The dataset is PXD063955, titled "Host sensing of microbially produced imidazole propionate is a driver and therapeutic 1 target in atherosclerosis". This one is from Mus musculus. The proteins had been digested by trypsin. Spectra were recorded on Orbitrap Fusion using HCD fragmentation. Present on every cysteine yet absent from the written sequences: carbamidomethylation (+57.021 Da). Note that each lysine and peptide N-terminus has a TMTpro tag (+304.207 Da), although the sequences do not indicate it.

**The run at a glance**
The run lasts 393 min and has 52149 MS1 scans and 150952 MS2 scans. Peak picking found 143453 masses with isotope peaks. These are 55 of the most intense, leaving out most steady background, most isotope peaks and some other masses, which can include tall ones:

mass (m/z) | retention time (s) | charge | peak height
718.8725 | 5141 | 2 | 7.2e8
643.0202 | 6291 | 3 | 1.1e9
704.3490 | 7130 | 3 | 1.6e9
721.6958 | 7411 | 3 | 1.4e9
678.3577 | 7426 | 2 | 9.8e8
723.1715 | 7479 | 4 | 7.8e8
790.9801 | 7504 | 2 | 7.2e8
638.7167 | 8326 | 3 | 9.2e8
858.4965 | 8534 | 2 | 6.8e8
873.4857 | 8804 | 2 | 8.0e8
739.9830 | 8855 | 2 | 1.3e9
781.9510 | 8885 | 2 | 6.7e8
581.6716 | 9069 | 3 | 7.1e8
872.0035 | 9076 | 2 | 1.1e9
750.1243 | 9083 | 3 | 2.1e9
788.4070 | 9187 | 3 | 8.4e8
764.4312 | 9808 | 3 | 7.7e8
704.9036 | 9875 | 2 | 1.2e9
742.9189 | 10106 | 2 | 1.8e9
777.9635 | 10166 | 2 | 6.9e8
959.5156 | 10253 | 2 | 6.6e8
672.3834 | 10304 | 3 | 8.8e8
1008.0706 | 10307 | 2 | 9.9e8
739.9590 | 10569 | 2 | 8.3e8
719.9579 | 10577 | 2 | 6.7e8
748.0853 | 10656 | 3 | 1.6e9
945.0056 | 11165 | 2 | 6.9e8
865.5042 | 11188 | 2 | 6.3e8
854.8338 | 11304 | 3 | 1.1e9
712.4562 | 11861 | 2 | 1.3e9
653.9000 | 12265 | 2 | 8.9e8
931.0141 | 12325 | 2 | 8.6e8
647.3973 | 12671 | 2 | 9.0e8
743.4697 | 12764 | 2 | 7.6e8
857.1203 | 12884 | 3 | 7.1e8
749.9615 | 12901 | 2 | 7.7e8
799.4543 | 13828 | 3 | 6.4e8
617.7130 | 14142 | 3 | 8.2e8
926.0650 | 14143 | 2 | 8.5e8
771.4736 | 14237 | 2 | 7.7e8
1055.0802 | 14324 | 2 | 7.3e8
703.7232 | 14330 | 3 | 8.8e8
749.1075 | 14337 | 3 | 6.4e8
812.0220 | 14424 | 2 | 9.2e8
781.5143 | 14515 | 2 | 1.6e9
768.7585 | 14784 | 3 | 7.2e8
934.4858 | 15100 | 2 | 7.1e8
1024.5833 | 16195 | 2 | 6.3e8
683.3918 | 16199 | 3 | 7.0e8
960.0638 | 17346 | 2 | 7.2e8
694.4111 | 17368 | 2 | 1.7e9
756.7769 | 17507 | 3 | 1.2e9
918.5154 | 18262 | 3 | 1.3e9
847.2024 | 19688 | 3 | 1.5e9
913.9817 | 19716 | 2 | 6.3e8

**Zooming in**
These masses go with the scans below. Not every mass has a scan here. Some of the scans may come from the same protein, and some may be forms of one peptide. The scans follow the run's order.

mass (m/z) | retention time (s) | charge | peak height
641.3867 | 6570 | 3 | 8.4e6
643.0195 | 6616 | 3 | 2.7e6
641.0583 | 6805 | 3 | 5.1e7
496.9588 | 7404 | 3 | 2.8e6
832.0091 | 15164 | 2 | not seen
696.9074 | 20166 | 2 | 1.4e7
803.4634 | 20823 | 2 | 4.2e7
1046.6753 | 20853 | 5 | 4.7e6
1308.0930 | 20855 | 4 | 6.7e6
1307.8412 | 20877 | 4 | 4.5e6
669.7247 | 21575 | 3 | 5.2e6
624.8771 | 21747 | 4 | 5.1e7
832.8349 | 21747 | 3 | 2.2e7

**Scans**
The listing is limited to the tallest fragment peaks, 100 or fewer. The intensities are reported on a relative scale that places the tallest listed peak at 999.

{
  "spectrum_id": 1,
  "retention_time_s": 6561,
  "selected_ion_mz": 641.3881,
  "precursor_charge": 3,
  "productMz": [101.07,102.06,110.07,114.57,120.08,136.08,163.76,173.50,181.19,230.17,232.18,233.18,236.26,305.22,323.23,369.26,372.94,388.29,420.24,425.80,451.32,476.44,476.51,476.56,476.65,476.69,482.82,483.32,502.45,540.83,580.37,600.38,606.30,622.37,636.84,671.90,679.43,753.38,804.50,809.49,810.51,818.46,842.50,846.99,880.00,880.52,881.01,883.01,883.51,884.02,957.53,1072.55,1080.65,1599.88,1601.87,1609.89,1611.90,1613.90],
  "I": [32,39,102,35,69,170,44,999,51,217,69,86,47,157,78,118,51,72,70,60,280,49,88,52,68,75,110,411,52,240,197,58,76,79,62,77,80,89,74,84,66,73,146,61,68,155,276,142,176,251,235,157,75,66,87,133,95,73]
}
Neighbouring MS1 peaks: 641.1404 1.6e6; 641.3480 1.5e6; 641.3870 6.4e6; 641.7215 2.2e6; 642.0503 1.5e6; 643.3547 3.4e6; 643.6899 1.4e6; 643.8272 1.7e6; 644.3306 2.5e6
Explained peaks:
ion	m/z
b(3)^2	483.32
y(1)	451.32
b(4)^2	540.83
y(5)	957.53
y(2)	580.37
immonium Y	136.08
whole tag	305.22
y(6)	1072.55
y(4)	842.50
b(1)^2	369.26
y(3)	679.43
b(5)^2	622.37
b(6)^2	671.90
b(4)	1080.65
b(2)^2	425.80
immonium E	102.06
Peptide call: KIN(deam)DYVEK, probability 99%

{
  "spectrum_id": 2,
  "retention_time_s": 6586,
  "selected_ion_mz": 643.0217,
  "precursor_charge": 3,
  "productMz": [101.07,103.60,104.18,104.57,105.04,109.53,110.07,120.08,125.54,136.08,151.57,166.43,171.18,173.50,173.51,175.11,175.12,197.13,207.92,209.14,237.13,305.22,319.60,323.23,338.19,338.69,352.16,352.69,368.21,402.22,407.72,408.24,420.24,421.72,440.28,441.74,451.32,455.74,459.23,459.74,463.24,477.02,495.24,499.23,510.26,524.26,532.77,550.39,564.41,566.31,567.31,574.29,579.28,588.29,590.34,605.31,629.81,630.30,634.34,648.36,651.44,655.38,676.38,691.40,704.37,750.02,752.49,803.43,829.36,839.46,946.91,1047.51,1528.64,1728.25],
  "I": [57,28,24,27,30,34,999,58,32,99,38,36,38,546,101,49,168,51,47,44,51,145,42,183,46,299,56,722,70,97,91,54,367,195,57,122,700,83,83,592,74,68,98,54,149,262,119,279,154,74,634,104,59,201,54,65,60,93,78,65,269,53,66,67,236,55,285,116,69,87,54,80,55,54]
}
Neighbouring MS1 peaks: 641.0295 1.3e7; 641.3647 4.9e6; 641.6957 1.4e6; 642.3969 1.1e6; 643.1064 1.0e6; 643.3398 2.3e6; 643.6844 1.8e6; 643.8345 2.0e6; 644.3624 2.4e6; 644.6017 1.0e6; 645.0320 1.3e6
Explained peaks:
ion	m/z
immonium H	110.07
b(3)^2	352.69
y(1)	451.32
b(2)	567.31
b(5)^2	459.74
b(1)	420.24
y(4)	752.49
y(2)	550.39
y(3)	651.44
b(6)^2	524.26
b(3)	704.37
b(7)^2	588.29
whole tag	305.22
b(4)	803.43
b(4)^2	402.22
b(8)-NH3^2	630.30
b(6)	1047.51
a(3)	676.38
b(8)-H2O^2	629.81
b(7)-H2O^2	579.28
immonium F	120.08
immonium Q	101.07
internal-HVD	352.16
internal-FHVD	499.23
internal-HV	237.13
internal-HV-CO	209.14
Peptide call: DFHVDEQTTVK, probability 99%

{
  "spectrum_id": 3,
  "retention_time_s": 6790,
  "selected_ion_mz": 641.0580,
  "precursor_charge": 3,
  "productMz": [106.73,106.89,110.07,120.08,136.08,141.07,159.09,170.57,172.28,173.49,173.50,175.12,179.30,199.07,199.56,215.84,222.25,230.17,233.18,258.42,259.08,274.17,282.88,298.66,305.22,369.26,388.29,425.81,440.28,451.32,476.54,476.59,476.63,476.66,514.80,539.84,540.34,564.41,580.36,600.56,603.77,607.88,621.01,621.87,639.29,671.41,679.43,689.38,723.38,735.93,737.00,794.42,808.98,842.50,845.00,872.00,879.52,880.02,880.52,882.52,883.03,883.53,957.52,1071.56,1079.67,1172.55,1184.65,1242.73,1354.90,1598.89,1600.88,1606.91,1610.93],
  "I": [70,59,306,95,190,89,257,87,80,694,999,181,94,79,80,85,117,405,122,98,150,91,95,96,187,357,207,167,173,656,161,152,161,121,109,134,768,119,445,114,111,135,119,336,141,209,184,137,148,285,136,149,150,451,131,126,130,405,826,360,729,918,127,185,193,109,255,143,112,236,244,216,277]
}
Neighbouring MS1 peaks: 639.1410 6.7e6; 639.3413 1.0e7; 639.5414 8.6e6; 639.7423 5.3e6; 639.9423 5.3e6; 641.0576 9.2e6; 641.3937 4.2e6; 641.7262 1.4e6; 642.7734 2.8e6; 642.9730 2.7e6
Against scan 1, the neutral mass is about 0.99 Da lighter. The peaks in common include that scan's b(1)^2, b(2)^2, y(1), y(2), y(3), y(4) and y(5). Moved by the same mass, divided by the ion's charge: scan 1's b(4) to 1079.67, b(4)^2 to 540.34, b(5)^2 to 621.87, b(6)^2 to 671.41, y(6) to 1071.56.
Explained peaks:
ion	m/z
b(4)^2	540.34
y(1)	451.32
y(4)	842.50
y(2)	580.36
b(1)^2	369.26
b(5)^2	621.87
b(7)^2	735.93
y(7)	1184.65
b(6)^2	671.41
b(4)	1079.67
immonium Y	136.08
whole tag	305.22
y(6)	1071.56
y(3)	679.43
b(2)^2	425.81
b(5)	1242.73
y(5)	957.52
Peptide call: KINDYVEK, probability 99%

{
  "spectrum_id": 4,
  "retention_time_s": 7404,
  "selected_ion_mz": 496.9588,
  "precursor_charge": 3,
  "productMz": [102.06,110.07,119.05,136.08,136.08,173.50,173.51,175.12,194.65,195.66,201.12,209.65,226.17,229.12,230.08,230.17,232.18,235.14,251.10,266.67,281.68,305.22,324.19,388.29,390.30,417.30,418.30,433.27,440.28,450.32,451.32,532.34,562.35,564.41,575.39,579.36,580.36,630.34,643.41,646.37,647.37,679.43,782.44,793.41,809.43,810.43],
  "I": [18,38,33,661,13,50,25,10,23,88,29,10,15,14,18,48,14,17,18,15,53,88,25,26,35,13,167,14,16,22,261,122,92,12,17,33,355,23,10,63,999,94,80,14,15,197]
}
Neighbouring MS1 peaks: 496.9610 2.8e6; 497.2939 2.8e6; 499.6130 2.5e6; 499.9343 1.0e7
Against scan 3, this peptide measures about 432.30 Da lighter. The peaks in common include that scan's y(1), y(2) and y(3). Moved by the same mass: that scan's b(4) to 647.37 (b(3) here), b(5) to 810.43 (b(4) here).
Explained peaks:
ion	m/z
b(3)	647.37
immonium Y	136.08
y(2)	580.36
y(1)	451.32
b(4)	810.43
b(1)	418.30
b(2)	532.34
y(3)	679.43
y(2)-H2O	562.35
whole tag	305.22
a(4)	782.44
y(2)-H2O^2	281.68
a(1)	390.30
internal-VE-CO	201.12
b(3)-NH3	630.34
internal-ND	230.08
immonium E	102.06
y(1)^2	226.17
internal-VE	229.12
b(4)-NH3	793.41
Peptide call: INDYVEK, probability 98%

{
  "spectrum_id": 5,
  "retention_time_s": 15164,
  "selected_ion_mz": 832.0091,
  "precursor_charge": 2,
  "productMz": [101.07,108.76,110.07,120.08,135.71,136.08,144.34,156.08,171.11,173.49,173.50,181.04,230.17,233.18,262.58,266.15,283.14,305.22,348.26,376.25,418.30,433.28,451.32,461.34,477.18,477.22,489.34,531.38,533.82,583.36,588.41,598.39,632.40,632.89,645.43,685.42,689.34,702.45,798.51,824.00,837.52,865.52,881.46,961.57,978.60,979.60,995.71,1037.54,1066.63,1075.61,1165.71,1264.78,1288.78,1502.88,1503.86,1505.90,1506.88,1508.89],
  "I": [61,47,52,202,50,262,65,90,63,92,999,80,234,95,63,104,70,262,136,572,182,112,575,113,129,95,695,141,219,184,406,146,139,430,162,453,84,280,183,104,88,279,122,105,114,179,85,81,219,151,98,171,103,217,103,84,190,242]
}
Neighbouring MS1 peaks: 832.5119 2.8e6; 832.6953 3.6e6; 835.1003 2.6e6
Explained peaks:
ion	m/z
b(2)	489.34
y(1)	451.32
b(1)	376.25
y(3)	685.42
b(3)	588.41
b(4)	702.45
b(5)	865.52
whole tag	305.22
immonium Y	136.08
immonium F	120.08
y(4)	798.51
y(6)	1075.61
y(2)	598.39
a(1)	348.26
b(6)	978.60
a(2)	461.34
y(5)	961.57
a(5)	837.52
Peptide call: ALVNYISFK, probability 99%

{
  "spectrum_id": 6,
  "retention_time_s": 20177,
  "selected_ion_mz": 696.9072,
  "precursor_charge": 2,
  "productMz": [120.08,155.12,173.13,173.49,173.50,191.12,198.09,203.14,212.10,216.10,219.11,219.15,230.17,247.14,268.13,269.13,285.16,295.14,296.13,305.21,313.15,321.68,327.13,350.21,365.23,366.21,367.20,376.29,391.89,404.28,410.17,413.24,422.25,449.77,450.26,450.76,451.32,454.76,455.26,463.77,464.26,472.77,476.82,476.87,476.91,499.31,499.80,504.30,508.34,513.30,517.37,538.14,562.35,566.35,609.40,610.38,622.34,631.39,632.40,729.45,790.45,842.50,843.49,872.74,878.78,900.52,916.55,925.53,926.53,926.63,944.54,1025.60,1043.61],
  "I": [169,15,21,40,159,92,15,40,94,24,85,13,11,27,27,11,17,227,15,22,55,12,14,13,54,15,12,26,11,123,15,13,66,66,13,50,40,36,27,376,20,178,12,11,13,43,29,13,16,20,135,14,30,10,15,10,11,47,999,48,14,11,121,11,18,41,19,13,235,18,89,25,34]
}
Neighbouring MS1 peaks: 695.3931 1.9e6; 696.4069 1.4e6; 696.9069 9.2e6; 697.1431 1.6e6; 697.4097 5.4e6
Explained peaks:
ion	m/z
b(3)	632.40
b(6)-H2O	926.53
internal-PNT-H2O	295.14
immonium F	120.08
b(2)	517.37
b(1)	404.28
b(5)	843.49
internal-PN	212.10
internal-FA-CO	191.12
b(6)	944.54
internal-FA	219.11
internal-PNT	313.15
b(4)	729.45
y(2)	203.14
b(7)	1043.61
internal-VF	247.14
a(1)	376.29
b(7)-H2O	1025.60
internal-NT	216.10
whole tag	305.21
a(6)	916.55
internal-NT-H2O	198.09
internal-DPN	327.13
y(3)	350.21
internal-VF-CO	219.15
Peptide call: VLDPNTVFAL, probability 99%

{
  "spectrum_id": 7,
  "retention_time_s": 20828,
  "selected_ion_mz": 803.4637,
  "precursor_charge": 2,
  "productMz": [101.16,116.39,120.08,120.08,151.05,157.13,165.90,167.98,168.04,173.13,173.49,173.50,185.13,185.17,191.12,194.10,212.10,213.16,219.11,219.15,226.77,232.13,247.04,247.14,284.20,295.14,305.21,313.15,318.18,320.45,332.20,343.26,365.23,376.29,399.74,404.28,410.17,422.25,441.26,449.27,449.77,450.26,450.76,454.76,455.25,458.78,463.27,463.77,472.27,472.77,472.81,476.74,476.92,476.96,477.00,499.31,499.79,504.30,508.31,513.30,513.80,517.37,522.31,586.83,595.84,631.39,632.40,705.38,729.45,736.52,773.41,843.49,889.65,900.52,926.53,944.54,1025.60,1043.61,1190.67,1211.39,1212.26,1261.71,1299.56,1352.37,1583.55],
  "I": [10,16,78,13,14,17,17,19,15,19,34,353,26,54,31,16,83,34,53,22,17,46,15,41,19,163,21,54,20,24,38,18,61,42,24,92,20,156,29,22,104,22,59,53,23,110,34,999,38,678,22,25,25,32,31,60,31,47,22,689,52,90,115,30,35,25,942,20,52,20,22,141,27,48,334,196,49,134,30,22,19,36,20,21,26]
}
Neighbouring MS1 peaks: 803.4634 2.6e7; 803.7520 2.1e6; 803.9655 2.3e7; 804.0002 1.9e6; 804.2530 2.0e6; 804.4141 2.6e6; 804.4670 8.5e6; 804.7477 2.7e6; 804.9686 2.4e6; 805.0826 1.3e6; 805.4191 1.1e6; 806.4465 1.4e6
Compared with scan 6, this peptide measures about 213.11 Da heavier. Shared peaks include scan 6's b(1), b(2), b(3), b(4), b(5), b(6) and b(7).
Explained peaks:
ion	m/z
b(3)	632.40
b(6)-H2O	926.53
b(6)	944.54
internal-PNT-H2O	295.14
b(5)	843.49
b(7)	1043.61
b(1)	404.28
b(2)	517.37
immonium F	120.08
internal-PNT	313.15
b(4)	729.45
b(7)-H2O	1025.60
y(2)	232.13
a(1)	376.29
internal-FAL	332.20
b(9)	1261.71
b(8)	1190.67
whole tag	305.21
internal-VFA	318.18
internal-ALV	284.20
Peptide call: VLDPNTVFALVN, probability 99%

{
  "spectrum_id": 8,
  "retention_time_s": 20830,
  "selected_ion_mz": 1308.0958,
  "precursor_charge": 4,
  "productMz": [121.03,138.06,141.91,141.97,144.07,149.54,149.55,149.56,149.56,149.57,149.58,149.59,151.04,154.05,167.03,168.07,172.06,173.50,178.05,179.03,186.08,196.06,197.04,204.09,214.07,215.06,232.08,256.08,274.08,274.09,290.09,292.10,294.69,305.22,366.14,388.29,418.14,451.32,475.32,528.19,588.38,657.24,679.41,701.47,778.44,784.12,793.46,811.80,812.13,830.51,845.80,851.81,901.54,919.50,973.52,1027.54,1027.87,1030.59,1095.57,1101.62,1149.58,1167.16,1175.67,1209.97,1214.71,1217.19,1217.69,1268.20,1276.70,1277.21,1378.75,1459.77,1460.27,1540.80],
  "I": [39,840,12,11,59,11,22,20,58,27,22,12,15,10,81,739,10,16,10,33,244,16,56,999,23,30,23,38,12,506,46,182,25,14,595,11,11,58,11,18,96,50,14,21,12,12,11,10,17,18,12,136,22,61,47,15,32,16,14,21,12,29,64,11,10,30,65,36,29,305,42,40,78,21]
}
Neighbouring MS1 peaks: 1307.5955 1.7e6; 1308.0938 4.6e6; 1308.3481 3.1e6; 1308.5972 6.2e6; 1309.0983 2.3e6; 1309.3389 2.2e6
Explained peaks:
ion	m/z
oxonium HexNAc	204.09
oxonium HexNAc fragment	138.06
oxonium HexNAc-2H2O	168.07
oxonium HexHexNAc	366.14
oxonium NeuAc-H2O	274.09
Y1^2	1277.21
oxonium HexNAc-H2O	186.08
oxonium NeuAc	292.10
Y1^3	851.81
y(2)	588.38
Y3^2+i	1460.27
Y0^2	1175.67
Y2^3	919.50
oxonium HexNAc fragment	144.07
y(1)	451.32
oxonium HexHexNAcNeuAc	657.24
Y3^3	973.52
Y2^2	1378.75
Y3^2	1459.77
Y4^3+i	1027.87
y(2)^2	294.69
y(5)	901.54
y(7)	1101.62
y(3)	701.47
Y4^2	1540.80
y(4)	830.51
oxonium Hex2HexNAc	528.19
y(6)	1030.59
Y4^3	1027.54
b(4)	679.41
whole tag	305.22
Y0^3	784.12
b(2)	475.32
b(5)	793.46
y(8)	1214.71
Peptide call: GLGFNLTELAEAEIHK, glycosylated (about 2879 Da of glycan, composition uncertain), probability 90%

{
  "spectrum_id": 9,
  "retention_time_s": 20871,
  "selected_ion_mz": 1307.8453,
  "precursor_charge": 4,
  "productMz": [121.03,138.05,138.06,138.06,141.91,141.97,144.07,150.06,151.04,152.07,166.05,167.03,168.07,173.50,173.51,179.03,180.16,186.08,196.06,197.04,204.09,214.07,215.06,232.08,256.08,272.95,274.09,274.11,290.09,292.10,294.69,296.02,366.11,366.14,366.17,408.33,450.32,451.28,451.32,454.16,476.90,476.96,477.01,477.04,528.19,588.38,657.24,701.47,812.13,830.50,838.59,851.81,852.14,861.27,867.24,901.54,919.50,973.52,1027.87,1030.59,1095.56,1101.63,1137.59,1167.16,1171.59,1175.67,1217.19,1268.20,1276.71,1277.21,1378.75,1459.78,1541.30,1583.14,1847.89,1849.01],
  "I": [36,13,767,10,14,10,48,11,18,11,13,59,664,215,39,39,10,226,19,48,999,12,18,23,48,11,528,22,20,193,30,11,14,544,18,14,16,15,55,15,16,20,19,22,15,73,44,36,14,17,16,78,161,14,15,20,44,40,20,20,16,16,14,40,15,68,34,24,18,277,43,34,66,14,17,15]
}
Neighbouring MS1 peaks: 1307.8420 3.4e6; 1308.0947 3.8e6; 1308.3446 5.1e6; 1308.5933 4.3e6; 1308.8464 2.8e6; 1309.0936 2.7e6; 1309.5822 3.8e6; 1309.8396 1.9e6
Explained peaks:
ion	m/z
oxonium HexNAc	204.09
oxonium HexNAc fragment	138.06
oxonium HexNAc-2H2O	168.07
oxonium HexHexNAc	366.14
oxonium NeuAc-H2O	274.09
Y1^2	1277.21
oxonium HexNAc-H2O	186.08
oxonium NeuAc	292.10
Y1^3+i	852.14
Y1^3	851.81
y(2)	588.38
Y0^2	1175.67
y(1)	451.32
oxonium HexNAc fragment	144.07
oxonium HexHexNAcNeuAc	657.24
Y2^3	919.50
Y2^2	1378.75
Y3^3	973.52
y(3)	701.47
Y3^2	1459.78
y(2)^2	294.69
y(6)	1030.59
y(5)	901.54
y(4)	830.50
y(7)	1101.63
oxonium Hex2HexNAc	528.19
Peptide call: GLGFNLTELAEAEIHK plus an N-glycan near 2878 Da; its composition is open, probability 90%

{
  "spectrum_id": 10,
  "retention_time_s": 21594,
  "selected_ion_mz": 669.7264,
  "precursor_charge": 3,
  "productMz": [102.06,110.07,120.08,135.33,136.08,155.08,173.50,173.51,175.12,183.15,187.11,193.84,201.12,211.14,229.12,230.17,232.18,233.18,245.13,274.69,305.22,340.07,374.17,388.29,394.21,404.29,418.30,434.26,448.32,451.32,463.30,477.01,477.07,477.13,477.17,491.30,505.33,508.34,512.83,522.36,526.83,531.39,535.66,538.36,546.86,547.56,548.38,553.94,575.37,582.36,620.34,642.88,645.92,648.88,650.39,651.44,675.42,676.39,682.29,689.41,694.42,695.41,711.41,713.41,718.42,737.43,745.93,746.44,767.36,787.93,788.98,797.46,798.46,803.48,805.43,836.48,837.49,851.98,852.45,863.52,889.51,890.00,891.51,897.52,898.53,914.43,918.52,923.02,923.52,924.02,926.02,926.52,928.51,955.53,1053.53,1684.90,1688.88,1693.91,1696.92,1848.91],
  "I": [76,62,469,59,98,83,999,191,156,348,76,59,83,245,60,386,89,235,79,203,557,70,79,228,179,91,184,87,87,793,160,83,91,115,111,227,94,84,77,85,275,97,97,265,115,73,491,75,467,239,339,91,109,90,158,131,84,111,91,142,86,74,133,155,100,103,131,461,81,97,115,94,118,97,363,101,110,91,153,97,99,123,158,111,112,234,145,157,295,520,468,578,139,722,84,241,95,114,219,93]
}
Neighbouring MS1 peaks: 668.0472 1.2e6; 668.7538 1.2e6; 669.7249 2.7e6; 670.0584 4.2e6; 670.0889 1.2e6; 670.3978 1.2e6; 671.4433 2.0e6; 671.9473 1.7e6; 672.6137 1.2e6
Explained peaks:
ion	m/z
y(1)	451.32
y(5)	955.53
whole tag	305.22
immonium F	120.08
b(2)	620.34
b(3)^2	526.83
y(2)	582.36
b(1)	491.30
a(1)	463.30
b(6)^2	713.41
y(3)	711.41
b(5)^2	648.88
y(6)^2	694.42
immonium E	102.06
Peptide call: WEKPFEMK, probability 99%

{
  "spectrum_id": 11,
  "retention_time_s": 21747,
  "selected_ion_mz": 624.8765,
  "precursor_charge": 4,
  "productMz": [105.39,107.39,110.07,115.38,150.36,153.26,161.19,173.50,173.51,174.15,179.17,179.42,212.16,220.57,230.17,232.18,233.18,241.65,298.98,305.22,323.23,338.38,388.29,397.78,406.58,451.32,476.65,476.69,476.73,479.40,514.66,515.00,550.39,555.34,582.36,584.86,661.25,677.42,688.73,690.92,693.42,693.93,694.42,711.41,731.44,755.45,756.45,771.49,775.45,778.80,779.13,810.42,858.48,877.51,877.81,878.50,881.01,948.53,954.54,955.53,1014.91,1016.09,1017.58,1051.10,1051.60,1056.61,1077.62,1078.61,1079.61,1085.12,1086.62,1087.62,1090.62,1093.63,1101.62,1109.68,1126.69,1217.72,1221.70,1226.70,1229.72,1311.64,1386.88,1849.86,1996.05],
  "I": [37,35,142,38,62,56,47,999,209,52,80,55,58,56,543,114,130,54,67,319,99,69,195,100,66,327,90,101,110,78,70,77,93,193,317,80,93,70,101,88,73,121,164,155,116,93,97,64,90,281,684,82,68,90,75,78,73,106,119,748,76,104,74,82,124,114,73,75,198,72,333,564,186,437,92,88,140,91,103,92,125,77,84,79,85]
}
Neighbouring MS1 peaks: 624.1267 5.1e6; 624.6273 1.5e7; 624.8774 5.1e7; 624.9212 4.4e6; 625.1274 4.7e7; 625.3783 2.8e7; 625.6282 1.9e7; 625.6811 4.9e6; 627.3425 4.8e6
Relative to scan 10, this peptide measures about 489.32 Da heavier. Recurring here: scan 10's y(1), y(2), y(3), y(5) and y(6)^2. Moved by the same mass, divided by the ion's charge: scan 10's b(2) to 1109.68 (b(4) here), b(3)^2 to 771.49 (b(5)^2 here).
Explained peaks:
ion	m/z
y(5)	955.53
y(1)	451.32
whole tag	305.22
y(2)	582.36
b(4)^2	555.34
y(6)^2	694.42
y(3)	711.41
b(2)^2	397.78
b(4)	1109.68
b(5)^3+i	515.00
b(5)^3	514.66
y(4)	858.48
b(5)^2	771.49
Peptide call: GKWEKPFEMK, probability 99%

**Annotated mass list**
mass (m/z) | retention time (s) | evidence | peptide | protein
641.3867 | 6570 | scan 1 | KIN(deam)DYVEK | SERPINA1 of Bos taurus, a contaminant
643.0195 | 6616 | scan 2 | DFHVDEQTTVK | SERPINA1 of Bos taurus, a contaminant
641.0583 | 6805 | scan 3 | KINDYVEK | SERPINA1 of Bos taurus, a contaminant
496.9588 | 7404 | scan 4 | INDYVEK | SERPINA1 of Bos taurus, a contaminant
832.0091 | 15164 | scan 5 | ALVNYISFK | SERPINA1 of Bos taurus, a contaminant
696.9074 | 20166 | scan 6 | VLDPNTVFAL | SERPINA1 of Bos taurus, a contaminant
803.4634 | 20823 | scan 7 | VLDPNTVFALVN | SERPINA1 of Bos taurus, a contaminant
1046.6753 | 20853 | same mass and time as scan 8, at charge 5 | GLGFNLTELAEAEIHK, glycosylated (about 2879 Da of glycan, composition uncertain) | SERPINA1 of Bos taurus, a contaminant
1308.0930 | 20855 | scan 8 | GLGFNLTELAEAEIHK, glycosylated (about 2879 Da of glycan, composition uncertain) | SERPINA1 of Bos taurus, a contaminant
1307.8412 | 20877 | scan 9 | GLGFNLTELAEAEIHK, glycosylated (about 2878 Da of glycan, composition uncertain) | SERPINA1 of Bos taurus, a contaminant
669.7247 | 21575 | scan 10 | WEKPFEMK | SERPINA1 of Bos taurus, a contaminant
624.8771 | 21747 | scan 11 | GKWEKPFEMK | SERPINA1 of Bos taurus, a contaminant
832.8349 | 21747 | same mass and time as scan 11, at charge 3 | GKWEKPFEMK | SERPINA1 of Bos taurus, a contaminant

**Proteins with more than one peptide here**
- Scans 1, 2, 3, 4, 5, 6, 7, 8, 9, 10 and 11: 9 peptides of Alpha-1-antiproteinase (SERPINA1, P34955, Bos taurus), a common contaminant. These scans cover residues 101-116, 178-185, 197-223 and 229-239 of its 416 residues.